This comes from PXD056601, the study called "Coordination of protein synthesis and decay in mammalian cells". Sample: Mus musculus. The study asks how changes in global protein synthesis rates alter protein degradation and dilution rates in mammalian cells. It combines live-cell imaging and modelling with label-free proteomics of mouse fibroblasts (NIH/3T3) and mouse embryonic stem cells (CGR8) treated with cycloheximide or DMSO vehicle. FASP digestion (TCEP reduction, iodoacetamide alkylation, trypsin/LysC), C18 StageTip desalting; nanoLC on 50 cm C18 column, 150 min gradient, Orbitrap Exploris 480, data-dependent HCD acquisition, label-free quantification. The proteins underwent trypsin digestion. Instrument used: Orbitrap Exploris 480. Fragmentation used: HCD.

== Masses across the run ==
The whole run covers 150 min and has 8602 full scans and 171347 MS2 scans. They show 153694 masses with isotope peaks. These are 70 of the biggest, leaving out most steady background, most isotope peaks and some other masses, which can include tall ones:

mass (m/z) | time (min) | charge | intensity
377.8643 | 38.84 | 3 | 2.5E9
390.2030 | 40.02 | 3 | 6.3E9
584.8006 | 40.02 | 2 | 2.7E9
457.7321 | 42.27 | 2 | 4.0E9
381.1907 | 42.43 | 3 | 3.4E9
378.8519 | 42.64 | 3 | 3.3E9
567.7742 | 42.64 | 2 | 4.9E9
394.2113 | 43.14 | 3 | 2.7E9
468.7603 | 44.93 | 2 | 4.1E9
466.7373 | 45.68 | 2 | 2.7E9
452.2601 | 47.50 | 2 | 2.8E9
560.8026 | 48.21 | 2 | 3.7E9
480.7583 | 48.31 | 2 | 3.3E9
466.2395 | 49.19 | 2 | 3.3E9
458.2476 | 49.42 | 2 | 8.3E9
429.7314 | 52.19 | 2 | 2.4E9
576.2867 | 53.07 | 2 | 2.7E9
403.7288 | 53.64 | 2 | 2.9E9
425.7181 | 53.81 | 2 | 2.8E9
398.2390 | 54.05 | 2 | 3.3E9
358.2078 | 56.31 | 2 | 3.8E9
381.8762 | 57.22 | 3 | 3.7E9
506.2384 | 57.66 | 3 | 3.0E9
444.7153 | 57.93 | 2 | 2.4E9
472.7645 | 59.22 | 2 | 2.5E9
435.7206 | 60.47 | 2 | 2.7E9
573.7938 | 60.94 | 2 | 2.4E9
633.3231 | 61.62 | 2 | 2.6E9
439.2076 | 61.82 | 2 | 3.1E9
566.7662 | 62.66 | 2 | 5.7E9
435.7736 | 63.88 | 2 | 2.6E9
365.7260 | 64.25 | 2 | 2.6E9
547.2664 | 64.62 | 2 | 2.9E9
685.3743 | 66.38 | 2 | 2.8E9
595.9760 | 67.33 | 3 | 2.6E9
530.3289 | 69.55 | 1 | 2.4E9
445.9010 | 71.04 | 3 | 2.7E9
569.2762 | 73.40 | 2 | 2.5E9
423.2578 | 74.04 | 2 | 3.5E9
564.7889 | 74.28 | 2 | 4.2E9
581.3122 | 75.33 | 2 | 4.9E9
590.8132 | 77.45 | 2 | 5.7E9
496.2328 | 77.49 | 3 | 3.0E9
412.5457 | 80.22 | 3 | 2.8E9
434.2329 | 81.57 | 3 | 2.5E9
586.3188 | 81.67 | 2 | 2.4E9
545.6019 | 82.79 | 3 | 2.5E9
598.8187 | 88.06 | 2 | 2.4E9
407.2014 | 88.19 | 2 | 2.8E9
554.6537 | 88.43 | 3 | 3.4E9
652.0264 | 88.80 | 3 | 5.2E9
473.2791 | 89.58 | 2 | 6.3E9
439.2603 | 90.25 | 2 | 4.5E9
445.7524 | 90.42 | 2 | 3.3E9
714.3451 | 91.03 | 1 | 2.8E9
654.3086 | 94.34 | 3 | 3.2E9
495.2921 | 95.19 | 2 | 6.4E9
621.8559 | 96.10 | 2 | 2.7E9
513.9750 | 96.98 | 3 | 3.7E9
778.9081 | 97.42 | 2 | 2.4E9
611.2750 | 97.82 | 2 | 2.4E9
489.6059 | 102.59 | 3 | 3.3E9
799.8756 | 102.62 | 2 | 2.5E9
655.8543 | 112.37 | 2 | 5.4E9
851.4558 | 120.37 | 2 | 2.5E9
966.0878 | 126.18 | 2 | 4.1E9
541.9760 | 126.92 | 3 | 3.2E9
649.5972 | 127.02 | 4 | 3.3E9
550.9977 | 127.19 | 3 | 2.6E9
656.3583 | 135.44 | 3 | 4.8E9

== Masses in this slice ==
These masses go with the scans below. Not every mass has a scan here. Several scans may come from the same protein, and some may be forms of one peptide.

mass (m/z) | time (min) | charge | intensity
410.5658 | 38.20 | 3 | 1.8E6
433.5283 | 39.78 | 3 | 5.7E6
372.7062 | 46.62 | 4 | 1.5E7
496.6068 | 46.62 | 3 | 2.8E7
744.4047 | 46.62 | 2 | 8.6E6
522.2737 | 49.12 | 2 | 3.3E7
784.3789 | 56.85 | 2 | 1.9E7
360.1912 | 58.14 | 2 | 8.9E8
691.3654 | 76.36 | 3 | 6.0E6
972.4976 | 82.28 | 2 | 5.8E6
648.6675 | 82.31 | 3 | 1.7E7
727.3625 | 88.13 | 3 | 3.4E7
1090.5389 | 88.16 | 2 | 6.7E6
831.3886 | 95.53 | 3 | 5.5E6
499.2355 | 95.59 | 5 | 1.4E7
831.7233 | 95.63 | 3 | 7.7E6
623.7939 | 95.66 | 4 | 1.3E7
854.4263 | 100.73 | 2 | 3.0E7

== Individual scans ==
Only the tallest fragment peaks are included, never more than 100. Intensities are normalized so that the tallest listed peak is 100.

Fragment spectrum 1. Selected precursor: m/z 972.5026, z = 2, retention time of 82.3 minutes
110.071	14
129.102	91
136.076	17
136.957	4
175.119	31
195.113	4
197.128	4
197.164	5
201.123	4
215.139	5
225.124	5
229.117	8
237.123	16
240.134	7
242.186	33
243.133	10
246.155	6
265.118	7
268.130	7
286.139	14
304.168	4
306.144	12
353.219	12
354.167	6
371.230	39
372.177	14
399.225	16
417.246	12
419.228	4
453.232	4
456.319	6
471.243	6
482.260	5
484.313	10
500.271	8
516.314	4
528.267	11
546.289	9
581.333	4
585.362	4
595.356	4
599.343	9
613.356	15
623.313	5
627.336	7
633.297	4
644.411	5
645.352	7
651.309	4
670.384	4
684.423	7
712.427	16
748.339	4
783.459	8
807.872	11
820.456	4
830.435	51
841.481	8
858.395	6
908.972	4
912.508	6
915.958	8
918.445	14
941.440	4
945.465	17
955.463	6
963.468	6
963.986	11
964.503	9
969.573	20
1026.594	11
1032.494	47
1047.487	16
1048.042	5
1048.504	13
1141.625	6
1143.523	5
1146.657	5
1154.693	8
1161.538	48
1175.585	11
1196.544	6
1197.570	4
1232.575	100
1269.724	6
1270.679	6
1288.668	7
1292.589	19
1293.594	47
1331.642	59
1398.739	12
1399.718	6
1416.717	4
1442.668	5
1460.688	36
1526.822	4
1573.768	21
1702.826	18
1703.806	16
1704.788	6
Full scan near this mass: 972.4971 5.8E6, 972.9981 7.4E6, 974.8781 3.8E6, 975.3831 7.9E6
Matched peaks: y1+ +R 175.12; y3+ +LE 417.25; y4+ +E 546.29; y5+ +V 645.35; y7+ +GQ 830.44; y8+ +D 945.47; y9+ +S 1032.49; y10+ +E 1161.54; y11+ +A 1232.58; y12+ +V 1331.64; y13+ +E 1460.69; y14+ +L 1573.77; y15+ +E 1702.83; y16++ +K 915.96; b2+ +LK 242.19; b3+ +E 371.23; b4+ +L 484.31; b5+ +E 613.36; b6+ +V 712.43; b7+ +A 783.46; b8+ +E 912.51; b9++ +S 500.27; y10-H2O+ 1143.52; y13-H2O+ 1442.67; b3-H2O+ 353.22; a4+ 456.32; a5+ 585.36; parent-NH3++ 963.99; int. EV-CO 201.12; int. EL-CO 215.14; int. EL-H2O 225.12; int. EV 229.12; int. EL 243.13; int. ELE-H2O 354.17; int. ELE 372.18; int. ELEV 471.24
Putative IDs:
1. LKELEVAESDGQVELER, probability 99%

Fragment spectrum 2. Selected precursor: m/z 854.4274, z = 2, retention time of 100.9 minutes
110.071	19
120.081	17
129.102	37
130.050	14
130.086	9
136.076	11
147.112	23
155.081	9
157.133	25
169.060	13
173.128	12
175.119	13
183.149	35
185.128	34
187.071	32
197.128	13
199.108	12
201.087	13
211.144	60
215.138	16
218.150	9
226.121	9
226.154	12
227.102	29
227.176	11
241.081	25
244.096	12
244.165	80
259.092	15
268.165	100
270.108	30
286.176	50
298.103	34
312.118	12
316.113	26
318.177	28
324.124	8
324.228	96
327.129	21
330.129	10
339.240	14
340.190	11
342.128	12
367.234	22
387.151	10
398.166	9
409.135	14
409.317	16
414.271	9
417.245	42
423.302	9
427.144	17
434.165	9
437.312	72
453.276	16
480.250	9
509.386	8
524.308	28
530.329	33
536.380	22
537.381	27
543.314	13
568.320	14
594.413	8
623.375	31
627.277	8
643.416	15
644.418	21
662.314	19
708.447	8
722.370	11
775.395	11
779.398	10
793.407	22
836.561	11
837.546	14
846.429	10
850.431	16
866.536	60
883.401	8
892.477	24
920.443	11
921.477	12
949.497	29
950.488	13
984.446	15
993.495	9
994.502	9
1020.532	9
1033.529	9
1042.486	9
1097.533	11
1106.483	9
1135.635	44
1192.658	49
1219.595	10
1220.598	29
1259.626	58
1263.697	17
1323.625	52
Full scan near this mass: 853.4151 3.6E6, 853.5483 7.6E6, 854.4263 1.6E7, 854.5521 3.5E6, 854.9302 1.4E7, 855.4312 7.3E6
Matched peaks: y1+ +K 147.11; y2+ +P 244.17; y4+ +AV 414.27; y5+ +E 543.31; y8+ +PLL 866.54; y11+ +PGD 1135.64; y11++ 568.32; y12+ +G 1192.66; y13+ +A 1263.70; b2+ +EG 187.07; b3+ +E 316.11; y1-H2O+ 129.10; y1-NH3+ 130.09; y2-H2O+ 226.15; b2-H2O+ 169.06; b3-H2O+ 298.10; b4-H2O+ 427.14; int. AGP 226.12; int. AVP 268.17; int. PGD 270.11; int. EEA-H2O 312.12; int. PLL 324.23; int. GPGD 327.13; int. EEA 330.13; int. GEEA 387.15; int. PLLEA 524.31; int. PLLEAV 623.38
Putative IDs:
1. EGEEAGPGDPLLEAVPK, probability 99%

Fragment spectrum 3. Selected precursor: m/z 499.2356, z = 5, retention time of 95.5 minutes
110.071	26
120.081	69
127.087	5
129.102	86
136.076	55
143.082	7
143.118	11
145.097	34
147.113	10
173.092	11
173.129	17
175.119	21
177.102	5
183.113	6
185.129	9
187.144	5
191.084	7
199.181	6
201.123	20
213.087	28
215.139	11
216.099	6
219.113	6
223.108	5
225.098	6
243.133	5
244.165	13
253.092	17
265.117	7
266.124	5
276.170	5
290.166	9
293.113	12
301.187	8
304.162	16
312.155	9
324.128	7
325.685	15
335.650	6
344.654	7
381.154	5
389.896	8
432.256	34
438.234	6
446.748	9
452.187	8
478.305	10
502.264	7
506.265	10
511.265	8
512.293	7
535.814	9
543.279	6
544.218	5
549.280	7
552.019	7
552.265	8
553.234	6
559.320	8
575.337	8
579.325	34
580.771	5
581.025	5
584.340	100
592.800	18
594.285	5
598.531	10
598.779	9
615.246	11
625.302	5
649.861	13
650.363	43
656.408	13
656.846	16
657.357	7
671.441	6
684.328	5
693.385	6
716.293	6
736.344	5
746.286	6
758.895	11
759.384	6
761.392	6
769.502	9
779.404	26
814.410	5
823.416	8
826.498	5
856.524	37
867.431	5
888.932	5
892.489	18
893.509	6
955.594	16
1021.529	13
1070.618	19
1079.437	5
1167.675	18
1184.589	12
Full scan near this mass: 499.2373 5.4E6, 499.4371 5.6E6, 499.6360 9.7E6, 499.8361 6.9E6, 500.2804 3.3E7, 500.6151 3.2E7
Matched peaks: y1+ +R 175.12; y2+ +E 304.16; y3+ +K 432.26; y4+ +F 579.33; y4++ 290.17; y5+ +A 650.36; y5++ 325.69; y6+ +E 779.40; y7+ +L 892.49; y7++ 446.75; y8+ +E 1021.53; y8++ 511.27; y9+ +Y 1184.59; y9++ 592.80; y10++ +K 656.85; y10+++ 438.23; y12++ +GF 758.90; y12+++ 506.27; y13++ +E 823.42; y13+++ 549.28; y14++ +M 888.93; b2+ +TA 173.09; b5+ +DHQ 553.23; b6+ +Y 716.29; y6-H2O+ 761.39; y8-H2O++ 502.26; y13-H2O++ 814.41; a2+ 145.10; int. EL-CO 215.14; int. AF 219.11; int. DH-CO 225.10; int. EL 243.13; int. DH 253.09; int. YE-CO 265.12; int. HQ 266.12; int. FK 276.17; int. YE 293.11; int. ADH 324.13; int. DHQ 381.15; int. ADHQ 452.19; int. DHQY 544.22; imm(H) 110.07; imm(F) 120.08; imm(Y) 136.08
Putative IDs:
1. TADHQYMEGFKYELEAFKER, probability 99%

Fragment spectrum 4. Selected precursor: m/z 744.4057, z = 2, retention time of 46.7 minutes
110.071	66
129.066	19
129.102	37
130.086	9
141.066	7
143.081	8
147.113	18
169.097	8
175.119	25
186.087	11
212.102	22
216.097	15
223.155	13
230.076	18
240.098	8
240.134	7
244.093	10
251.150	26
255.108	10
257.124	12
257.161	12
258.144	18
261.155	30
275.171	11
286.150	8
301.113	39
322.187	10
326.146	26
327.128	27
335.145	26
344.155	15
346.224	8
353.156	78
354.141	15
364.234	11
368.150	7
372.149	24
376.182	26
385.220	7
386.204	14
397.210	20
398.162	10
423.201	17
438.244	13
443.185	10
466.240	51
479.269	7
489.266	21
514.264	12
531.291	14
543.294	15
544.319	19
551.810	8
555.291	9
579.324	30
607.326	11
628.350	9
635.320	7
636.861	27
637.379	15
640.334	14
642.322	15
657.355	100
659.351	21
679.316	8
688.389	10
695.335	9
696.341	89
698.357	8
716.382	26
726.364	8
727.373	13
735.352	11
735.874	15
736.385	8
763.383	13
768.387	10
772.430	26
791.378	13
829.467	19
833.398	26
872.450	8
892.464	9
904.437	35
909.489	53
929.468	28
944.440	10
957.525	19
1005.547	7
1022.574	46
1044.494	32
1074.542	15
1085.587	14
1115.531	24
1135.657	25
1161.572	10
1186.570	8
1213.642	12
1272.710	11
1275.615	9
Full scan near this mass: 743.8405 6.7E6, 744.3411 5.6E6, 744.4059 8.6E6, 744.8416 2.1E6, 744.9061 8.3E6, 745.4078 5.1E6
Matched peaks: y1+ +K 147.11; y2+ +Q 275.17; y4+ +QQ 531.29; y5+ +Q 659.35; y6+ +L 772.43; y7+ +H 909.49; y8+ +L 1022.57; y9+ +L 1135.66; y10+ +H 1272.71; y10++ 636.86; b2+ +SQ 216.10; b3+ +H 353.16; b4+ +L 466.24; b5+ +L 579.32; b6+ +H 716.38; b7+ +L 829.47; b8+ +Q 957.53; b8++ 479.27; b9+ +Q 1085.59; b9++ 543.29; b10+ +Q 1213.64; b10++ 607.33; y1-H2O+ 129.10; y1-NH3+ 130.09; y2-H2O+ 257.16; y2-NH3+ 258.14; y3-H2O+ 385.22; y3-NH3+ 386.20; y4-NH3+ 514.26; y5-NH3+ 642.32; y7-NH3+ 892.46; y8-NH3+ 1005.55; y10-NH3++ 628.35; b3-H2O+ 335.15; a4+ 438.24; a6+ 688.39; int. HLL 364.23; imm(H) 110.07
Putative IDs:
1. SQHLLHLQQQQK, probability 99%
Probable co-eluting peptide: AGGDAADGSQPALDNK (2+), giving b2+ 129.07; b3+ 186.09; y2+ 261.16; b4+ 301.11; b5+ 372.15; y3+ 376.18; b6+ 443.19; y4+ 489.27; y6+ 657.36; y8+ 872.45; y9+ 929.47; y10+ 1044.49; y11+ 1115.53; y12+ 1186.57

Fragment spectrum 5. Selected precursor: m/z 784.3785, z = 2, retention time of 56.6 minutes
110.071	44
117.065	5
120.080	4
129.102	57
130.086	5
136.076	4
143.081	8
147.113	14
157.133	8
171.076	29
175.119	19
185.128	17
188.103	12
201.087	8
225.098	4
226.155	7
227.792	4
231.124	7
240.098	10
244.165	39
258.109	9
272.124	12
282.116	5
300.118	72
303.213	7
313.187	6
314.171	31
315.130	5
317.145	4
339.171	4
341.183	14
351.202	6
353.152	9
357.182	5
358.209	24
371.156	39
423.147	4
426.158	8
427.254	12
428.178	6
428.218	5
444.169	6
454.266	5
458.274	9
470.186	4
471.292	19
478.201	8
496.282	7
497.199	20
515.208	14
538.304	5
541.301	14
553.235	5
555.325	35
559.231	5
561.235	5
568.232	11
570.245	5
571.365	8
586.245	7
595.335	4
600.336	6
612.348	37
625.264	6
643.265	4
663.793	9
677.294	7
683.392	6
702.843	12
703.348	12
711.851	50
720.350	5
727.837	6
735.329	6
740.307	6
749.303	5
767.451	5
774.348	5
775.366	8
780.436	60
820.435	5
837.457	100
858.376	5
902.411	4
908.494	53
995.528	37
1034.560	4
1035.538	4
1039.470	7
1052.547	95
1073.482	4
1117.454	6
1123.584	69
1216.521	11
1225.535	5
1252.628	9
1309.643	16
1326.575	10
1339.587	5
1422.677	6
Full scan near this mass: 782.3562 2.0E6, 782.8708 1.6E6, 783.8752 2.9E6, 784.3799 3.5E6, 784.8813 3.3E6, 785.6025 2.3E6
Matched peaks: y1+ +K 147.11; y3+ +GF 351.20; y6+ +YME 774.35; y7+ +Q 902.41; y8+ +H 1039.47; y10+ +AD 1225.54; y11+ +T 1326.58; y11++ 663.79; y12++ +K 727.84; y1-H2O+ 129.10; y1-NH3+ 130.09; parent-H2O++ 775.37; imm(H) 110.07; imm(F) 120.08; imm(Y) 136.08
Putative IDs:
1. IKTADHQYMEGFK, probability 90%

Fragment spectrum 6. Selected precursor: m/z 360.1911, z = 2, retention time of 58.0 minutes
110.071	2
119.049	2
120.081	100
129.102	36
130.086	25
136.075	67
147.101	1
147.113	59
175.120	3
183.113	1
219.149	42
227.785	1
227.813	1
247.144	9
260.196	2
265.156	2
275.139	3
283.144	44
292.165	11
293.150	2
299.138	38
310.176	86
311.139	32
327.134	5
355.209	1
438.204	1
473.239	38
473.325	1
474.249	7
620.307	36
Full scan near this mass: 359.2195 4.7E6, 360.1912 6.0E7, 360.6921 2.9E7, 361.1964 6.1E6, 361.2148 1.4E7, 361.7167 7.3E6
Matched peaks: nothing assigned
Putative IDs: unidentified

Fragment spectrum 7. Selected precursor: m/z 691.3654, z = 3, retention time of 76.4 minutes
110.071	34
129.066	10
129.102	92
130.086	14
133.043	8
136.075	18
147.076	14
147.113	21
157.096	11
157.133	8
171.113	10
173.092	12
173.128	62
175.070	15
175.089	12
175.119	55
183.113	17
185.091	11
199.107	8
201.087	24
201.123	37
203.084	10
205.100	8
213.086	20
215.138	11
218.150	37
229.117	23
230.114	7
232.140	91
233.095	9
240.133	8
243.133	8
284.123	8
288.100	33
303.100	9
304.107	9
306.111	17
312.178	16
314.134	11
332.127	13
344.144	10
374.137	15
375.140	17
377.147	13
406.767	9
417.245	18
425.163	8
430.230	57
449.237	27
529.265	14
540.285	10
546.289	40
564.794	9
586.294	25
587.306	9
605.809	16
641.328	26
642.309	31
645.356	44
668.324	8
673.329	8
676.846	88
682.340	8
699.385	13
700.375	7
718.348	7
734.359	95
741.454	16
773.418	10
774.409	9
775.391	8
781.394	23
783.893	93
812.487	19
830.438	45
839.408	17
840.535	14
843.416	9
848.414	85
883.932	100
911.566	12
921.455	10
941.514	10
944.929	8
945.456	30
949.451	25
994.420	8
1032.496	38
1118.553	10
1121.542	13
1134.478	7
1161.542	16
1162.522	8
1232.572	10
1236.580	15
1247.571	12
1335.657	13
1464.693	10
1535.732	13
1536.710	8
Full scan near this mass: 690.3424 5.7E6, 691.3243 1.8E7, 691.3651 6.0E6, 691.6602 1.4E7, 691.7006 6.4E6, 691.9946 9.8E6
Relative to scan 1, this peptide measures about 128.08 Da heavier. The peaks in common include scan 1's y3+, y4+, y5+, y7+, y8+, y9+, y10+ and y11+. Shifted by that mass: scan 1's b5+ to 741.45 (b6+ here).
Matched peaks: y1+ +R 175.12; y3+ +LE 417.25; y4+ +E 546.29; y5+ +V 645.36; y6+ +Q 773.42; y7+ +G 830.44; y8+ +D 945.46; y9+ +S 1032.50; y10+ +E 1161.54; y11+ +A 1232.57; b6+ 741.45; b7+ +V 840.54; b8+ +A 911.57; y4-NH3+ 529.27; b12-H2O++ 641.33
Putative IDs:
1. KLKELEVAESDGQVELER, probability 99%
Probable co-eluting peptide: IDDPTDSKPEDWDKPEHIPDPDAK (4+), giving y1+ 147.11; y2+ 218.15; b2+ 229.12; b3+ 344.14; y4+ 430.23; y6+ 642.31; y10+ 1118.55

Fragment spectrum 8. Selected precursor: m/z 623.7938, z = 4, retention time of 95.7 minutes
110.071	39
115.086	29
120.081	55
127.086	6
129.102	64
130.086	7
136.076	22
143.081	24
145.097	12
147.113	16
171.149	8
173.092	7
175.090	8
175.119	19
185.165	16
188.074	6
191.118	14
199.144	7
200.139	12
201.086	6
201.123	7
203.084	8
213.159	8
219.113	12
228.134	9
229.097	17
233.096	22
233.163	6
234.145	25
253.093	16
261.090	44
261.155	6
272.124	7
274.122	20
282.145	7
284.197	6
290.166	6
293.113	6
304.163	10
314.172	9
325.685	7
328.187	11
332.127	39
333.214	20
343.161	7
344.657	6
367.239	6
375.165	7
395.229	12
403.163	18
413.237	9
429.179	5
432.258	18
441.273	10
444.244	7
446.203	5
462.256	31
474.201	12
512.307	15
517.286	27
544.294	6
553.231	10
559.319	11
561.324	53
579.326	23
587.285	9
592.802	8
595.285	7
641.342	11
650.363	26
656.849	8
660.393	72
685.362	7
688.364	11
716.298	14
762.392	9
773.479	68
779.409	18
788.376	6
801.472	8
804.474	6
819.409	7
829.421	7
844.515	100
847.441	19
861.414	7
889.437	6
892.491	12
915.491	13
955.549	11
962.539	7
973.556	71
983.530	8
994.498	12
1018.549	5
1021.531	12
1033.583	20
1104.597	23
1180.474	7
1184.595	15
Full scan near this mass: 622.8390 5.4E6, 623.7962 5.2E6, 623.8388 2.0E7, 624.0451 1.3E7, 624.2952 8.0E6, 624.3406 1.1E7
Same neutral mass as scan 3, in a different charge state and at about the same time. Recurring here: that scan's y5+, y5++, y6+, y7+, y8+, y9+, y9++ and y10++.
Matched peaks: y1+ +R 175.12; y2+ +E 304.16; y3+ +K 432.26; y4+ +F 579.33; y4++ 290.17; y5+ +A 650.36; y5++ 325.69; y6+ +E 779.41; y7+ +L 892.49; y8+ +E 1021.53; y9+ +Y 1184.60; y9++ 592.80; y10++ +K 656.85; b2+ +TA 173.09; b5+ +DHQ 553.23; b6+ +Y 716.30; b10+ 1180.47; a2+ 145.10; int. LEA 314.17; imm(H) 110.07; imm(F) 120.08; imm(Y) 136.08
Putative IDs:
1. TADHQYMEGFKYELEAFKER, probability 99%
Probable co-eluting peptide: AAMEALVVEVSK (2+), giving b2+ 143.08; y1+ 147.11; y2+ 234.15; b3+ 274.12; y3+ 333.21; b4+ 403.16; y4+ 462.26; b5+ 474.20; y5+ 561.32; b6+ 587.29; y6+ 660.39; y7+ 773.48; y8+ 844.52; y9+ 973.56; y10+ 1104.60

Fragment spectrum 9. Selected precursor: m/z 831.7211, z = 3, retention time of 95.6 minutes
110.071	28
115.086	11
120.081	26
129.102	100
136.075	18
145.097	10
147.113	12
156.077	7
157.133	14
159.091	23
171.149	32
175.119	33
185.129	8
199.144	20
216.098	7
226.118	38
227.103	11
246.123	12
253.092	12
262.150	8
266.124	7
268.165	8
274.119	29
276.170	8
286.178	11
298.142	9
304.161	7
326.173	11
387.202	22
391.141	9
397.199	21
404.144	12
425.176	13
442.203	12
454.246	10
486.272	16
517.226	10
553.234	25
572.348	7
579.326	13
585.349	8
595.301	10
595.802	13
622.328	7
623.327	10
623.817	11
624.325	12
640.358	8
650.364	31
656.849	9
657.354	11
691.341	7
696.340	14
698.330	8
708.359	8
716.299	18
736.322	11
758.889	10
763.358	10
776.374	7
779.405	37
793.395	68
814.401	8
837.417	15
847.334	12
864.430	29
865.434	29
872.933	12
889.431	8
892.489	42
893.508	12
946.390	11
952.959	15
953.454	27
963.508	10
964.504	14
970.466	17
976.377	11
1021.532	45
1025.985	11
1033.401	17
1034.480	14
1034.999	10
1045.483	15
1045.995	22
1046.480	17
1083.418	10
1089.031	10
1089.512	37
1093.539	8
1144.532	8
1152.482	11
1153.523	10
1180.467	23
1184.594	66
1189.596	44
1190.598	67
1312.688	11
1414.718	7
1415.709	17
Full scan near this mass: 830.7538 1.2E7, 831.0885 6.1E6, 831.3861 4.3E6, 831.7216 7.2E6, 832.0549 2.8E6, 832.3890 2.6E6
Matched peaks: y1+ +R 175.12; y2+ +E 304.16; y4+ +FK 579.33; y5+ +A 650.36; y6+ +E 779.41; y7+ +L 892.49; y8+ +E 1021.53; y9+ +Y 1184.59; y10+ +K 1312.69; y10++ 656.85; y12++ +GF 758.89; y15++ +YME 970.47; y16++ +Q 1034.48; b4+ 425.18; b5+ +Q 553.23; b6+ +Y 716.30; b7+ +M 847.33; b8+ +E 976.38; b9+ +G 1033.40; b10+ +F 1180.47; b12++ +KY 736.32; y13-H2O++ 814.40; y16-NH3++ 1025.99; a2+ 145.10; a10+ 1152.48; imm(H) 110.07; imm(F) 120.08; imm(Y) 136.08; y10++ isotope 657.35
Putative IDs:
1. TADHQYMEGFKYELEAFKER picked at isotope +1, probability 99%

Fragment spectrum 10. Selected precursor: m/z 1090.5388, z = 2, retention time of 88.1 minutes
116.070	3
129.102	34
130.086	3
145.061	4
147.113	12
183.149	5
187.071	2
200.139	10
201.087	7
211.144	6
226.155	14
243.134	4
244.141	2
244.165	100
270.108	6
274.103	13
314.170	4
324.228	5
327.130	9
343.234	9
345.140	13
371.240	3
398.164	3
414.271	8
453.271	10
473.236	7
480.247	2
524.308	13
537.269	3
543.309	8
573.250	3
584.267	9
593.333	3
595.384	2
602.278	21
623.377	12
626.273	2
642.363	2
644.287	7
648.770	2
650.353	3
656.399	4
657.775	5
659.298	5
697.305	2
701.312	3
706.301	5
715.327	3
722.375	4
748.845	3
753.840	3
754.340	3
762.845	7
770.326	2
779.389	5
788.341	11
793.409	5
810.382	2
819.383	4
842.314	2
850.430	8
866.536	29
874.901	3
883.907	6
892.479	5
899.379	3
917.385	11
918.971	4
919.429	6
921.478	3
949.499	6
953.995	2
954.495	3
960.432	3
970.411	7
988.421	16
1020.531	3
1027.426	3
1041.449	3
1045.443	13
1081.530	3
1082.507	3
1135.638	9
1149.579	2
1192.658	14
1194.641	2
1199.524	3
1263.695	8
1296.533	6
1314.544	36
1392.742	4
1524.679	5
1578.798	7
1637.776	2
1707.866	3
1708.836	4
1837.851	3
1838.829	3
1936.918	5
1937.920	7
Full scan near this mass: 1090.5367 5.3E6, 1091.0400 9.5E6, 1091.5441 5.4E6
Against scan 2, the neutral mass is about 472.22 Da heavier. Shared peaks include that scan's y1+, y2+, y4+, y5+, y8+, y11+, y12+ and y13+. Shifted by that mass: that scan's b2+ to 659.30 (b7+ here), b3+ to 788.34 (b8+ here).
Matched peaks: y1+ +K 147.11; y2+ +P 244.17; y3+ +V 343.23; y4+ +A 414.27; y5+ +E 543.31; y6+ +L 656.40; y8+ +PL 866.54; y11+ +PGD 1135.64; y12+ +G 1192.66; y13+ +A 1263.70; y14+ +E 1392.74; y16+ +GE 1578.80; y19++ +AKE 954.00; b2+ +SG 145.06; b3+ +E 274.10; b4+ +A 345.14; b5+ +K 473.24; b6+ +E 602.28; b7+ +G 659.30; b8+ +E 788.34; b9+ +E 917.39; b10+ +A 988.42; b11+ +G 1045.44; b13+ +PG 1199.52; b14+ +D 1314.54; b14++ 657.78; b15++ +P 706.30; b16+ +L 1524.68; b16++ 762.85; b17+ +L 1637.78; b17++ 819.38; b18++ +E 883.91; b19+ +A 1837.85; b19++ 919.43; b20+ +V 1936.92; y1-H2O+ 129.10; y1-NH3+ 130.09; y2-H2O+ 226.16; b4-H2O+ 327.13; b6-H2O+ 584.27; b8-H2O+ 770.33; b9-H2O+ 899.38; b10-H2O+ 970.41; b11-H2O+ 1027.43; b14-H2O+ 1296.53; b14-H2O++ 648.77; b16-H2O++ 753.84; b17-H2O++ 810.38; b18-H2O++ 874.90; a10+ 960.43; parent-H2O++ 1081.53; int. PL-CO 183.15; int. GE 187.07; int. AK 200.14; int. EA 201.09; int. PL 211.14; int. LE 243.13; int. PGD 270.11; int. LEA 314.17; int. PLL 324.23; int. PLLE 453.27; int. PGDPL 480.25; int. PLLEA 524.31; int. PGDPLL 593.33; int. PLLEAV 623.38; b16-H2O++ isotope 754.34; y19++ isotope 954.50; b20+ isotope 1937.92
Putative IDs:
1. SGEAKEGEEAGPGDPLLEAVPK, probability 99%

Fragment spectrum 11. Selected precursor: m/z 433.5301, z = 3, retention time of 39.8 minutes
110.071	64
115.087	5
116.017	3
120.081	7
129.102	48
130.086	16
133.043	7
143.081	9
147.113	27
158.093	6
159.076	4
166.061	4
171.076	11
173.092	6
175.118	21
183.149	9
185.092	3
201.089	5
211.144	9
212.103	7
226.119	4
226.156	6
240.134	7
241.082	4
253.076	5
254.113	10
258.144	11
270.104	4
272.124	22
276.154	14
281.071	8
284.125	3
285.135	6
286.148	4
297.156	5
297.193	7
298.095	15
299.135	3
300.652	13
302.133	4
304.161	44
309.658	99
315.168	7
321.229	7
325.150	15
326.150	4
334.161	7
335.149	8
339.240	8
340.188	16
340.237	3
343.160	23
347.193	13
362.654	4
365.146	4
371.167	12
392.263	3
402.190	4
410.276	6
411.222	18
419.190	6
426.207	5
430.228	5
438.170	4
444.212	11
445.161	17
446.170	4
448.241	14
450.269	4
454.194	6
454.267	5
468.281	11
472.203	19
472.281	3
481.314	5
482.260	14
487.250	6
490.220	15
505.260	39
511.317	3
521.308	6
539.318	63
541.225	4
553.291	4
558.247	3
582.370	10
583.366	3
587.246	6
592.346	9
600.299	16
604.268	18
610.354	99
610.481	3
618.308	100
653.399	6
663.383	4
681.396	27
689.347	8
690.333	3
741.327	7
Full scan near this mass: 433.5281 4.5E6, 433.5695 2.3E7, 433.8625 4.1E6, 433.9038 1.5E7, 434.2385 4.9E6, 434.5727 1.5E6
Matched peaks: y1+ +R 175.12; y2+ +E 304.16; y3+ +D 419.19; y4+ +A 490.22; y5+ +N 604.27; y6+ +H 741.33; y6++ 371.17; b2+ +C[+57.0215]H 298.10; b3+ +F 445.16; b4+ +I 558.25; y1-NH3+ 158.09; y2-H2O+ 286.15; y3-H2O++ 201.09; y5-NH3+ 587.25; y6-NH3++ 362.65; a1+ 133.04; a2+ 270.10; imm(H) 110.07; imm(F) 120.08
Putative IDs:
1. C[+57.0215]HFIHNADER, probability 90%

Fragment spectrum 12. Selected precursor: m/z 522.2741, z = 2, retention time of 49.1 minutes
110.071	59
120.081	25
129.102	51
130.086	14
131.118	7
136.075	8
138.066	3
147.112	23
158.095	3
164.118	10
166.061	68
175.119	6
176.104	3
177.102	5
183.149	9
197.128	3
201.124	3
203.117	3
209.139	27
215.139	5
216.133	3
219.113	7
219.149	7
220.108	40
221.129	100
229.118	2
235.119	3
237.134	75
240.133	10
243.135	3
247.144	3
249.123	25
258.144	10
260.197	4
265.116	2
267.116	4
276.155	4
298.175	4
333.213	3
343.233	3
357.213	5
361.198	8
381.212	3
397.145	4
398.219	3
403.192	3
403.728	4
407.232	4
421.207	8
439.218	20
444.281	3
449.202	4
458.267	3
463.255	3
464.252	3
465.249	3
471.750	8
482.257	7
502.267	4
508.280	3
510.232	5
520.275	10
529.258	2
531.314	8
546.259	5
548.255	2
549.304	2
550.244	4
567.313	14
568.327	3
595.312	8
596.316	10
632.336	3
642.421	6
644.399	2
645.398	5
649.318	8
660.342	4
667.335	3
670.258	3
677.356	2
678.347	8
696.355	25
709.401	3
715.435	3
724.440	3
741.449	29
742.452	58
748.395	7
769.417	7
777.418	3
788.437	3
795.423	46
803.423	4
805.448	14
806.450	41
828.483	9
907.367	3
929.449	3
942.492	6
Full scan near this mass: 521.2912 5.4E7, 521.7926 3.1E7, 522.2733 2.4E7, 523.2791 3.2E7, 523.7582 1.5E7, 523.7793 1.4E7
Matched peaks: y1+ +K 147.11; y2+ +E 276.16; y3+ +Y 439.22; y4+ +K 567.31; y5+ +E 696.36; y6+ +V 795.42; y6++ 398.22; y7+ +F 942.49; y7++ 471.75; b2+ +TF 249.12; y1-H2O+ 129.10; y1-NH3+ 130.09; y2-H2O+ 258.14; y3-H2O+ 421.21; y4-H2O+ 549.30; y5-H2O+ 678.35; y6-H2O+ 777.42; a2+ 221.13; int. VEK 357.21; int. VEKY 520.28; imm(F) 120.08; imm(Y) 136.08
Putative IDs:
1. TFVEKYEK, probability 99%
Probable co-eluting peptide: VHPISTM[+15.9949]IK (2+), giving b2+ 237.13; y2+ 260.20; y3+ 407.23; y4+ 508.28; y5+ 595.31; y7+ 805.45

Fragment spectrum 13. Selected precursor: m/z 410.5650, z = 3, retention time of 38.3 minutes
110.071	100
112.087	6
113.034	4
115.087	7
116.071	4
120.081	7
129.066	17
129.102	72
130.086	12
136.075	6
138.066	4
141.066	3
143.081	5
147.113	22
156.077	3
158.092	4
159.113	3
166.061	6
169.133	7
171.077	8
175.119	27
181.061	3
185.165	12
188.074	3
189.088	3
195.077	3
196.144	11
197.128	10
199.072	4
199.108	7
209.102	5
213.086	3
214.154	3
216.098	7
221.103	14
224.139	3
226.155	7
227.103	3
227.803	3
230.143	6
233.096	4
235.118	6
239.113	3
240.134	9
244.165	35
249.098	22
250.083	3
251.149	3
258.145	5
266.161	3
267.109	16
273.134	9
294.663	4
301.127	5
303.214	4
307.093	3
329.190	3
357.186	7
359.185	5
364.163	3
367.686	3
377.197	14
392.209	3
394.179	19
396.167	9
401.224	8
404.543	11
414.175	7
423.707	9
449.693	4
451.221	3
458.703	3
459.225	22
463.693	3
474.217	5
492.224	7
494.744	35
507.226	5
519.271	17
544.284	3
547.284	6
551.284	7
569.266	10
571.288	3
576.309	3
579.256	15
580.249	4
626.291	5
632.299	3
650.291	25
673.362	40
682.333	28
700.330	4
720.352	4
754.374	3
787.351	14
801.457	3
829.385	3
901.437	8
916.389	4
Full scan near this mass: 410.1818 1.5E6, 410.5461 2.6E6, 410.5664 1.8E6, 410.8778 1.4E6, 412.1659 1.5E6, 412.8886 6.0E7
Matched peaks: y1+ +R 175.12; y5+ 576.31; y6+ +P 673.36; y7+ +K 801.46; y1-NH3+ 158.09; y3-NH3+ 357.19; a2+ 185.17; imm(R-NH3) 112.09
Putative IDs:
1. IVSEKPTTQAR, probability 60%

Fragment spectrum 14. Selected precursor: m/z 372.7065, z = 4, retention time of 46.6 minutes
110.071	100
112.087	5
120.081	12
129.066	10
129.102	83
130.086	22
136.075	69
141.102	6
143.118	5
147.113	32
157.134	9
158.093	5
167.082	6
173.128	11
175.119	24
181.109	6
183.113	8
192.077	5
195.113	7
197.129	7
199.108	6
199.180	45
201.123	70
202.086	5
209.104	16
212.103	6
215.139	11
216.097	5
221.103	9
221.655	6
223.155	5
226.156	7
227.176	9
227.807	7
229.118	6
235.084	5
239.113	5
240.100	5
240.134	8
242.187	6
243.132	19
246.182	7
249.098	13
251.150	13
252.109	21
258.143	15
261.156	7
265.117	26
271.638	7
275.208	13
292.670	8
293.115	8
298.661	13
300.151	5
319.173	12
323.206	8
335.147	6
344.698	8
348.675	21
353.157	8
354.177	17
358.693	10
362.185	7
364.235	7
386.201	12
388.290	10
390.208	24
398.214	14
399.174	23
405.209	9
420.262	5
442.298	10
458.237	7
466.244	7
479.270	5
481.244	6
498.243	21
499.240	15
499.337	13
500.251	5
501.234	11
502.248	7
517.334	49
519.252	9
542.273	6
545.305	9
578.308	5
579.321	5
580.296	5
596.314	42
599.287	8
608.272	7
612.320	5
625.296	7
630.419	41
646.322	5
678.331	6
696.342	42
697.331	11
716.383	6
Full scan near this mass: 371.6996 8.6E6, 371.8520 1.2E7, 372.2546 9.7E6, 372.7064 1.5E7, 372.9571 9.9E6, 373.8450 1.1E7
Same neutral mass as scan 4, at another charge and at about the same time. Recurring here: scan 4's b2+, b3+, b4+, b5+, b6+, b8++ and y1+.
Matched peaks: y1+ +K 147.11; b2+ +SQ 216.10; b3+ +H 353.16; b4+ +L 466.24; b5+ +L 579.32; b6+ +H 716.38; b6++ 358.69; b8++ +LQ 479.27; y1-H2O+ 129.10; y1-NH3+ 130.09; y2-NH3+ 258.14; y3-NH3+ 386.20; b3-H2O+ 335.15; imm(H) 110.07
Putative IDs:
1. SQHLLHLQQQQK, probability 99%

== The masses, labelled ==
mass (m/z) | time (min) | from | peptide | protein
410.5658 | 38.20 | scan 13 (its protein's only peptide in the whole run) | IVSEKPTTQAR (uncertain) | Ccdc9b, if the peptide is right (rests on one peptide)
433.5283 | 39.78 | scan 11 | C[+57.0215]HFIHNADER | Zfp36l2
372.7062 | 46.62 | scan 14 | SQHLLHLQQQQK | Zfp36l2
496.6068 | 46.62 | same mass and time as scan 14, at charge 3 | SQHLLHLQQQQK | Zfp36l2
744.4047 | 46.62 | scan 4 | SQHLLHLQQQQK | Zfp36l2
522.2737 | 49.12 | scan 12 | TFVEKYEK | Cdc37
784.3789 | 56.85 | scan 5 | IKTADHQYMEGFK | Cdc37
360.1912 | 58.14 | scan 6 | unknown | -
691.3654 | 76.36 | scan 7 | KLKELEVAESDGQVELER | Cdc37
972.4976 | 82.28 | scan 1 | LKELEVAESDGQVELER | Cdc37
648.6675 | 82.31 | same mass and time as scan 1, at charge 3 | LKELEVAESDGQVELER | Cdc37
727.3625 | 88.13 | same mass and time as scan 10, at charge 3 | SGEAKEGEEAGPGDPLLEAVPK | Cdc37
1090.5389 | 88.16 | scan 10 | SGEAKEGEEAGPGDPLLEAVPK | Cdc37
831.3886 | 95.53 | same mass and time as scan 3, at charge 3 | TADHQYMEGFKYELEAFKER | Cdc37
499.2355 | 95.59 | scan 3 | TADHQYMEGFKYELEAFKER | Cdc37
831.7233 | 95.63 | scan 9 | TADHQYMEGFKYELEAFKER picked at isotope +1 | Cdc37
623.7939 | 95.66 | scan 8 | TADHQYMEGFKYELEAFKER | Cdc37
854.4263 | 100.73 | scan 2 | EGEEAGPGDPLLEAVPK | Cdc37

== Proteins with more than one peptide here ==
- Scans 1, 2, 3, 5, 7, 8, 9, 10 and 12: 7 peptides of Hsp90 co-chaperone Cdc37 (Cdc37, Q61081). These scans cover residues 67-84, 151-158, 242-263 and 349-370 of its 379 residues.
- Scans 4, 11 and 14: 2 peptides of mRNA decay activator protein ZFP36L2 (Zfp36l2, P23949). These scans cover residues 133-144 and 214-223 of its 484 residues.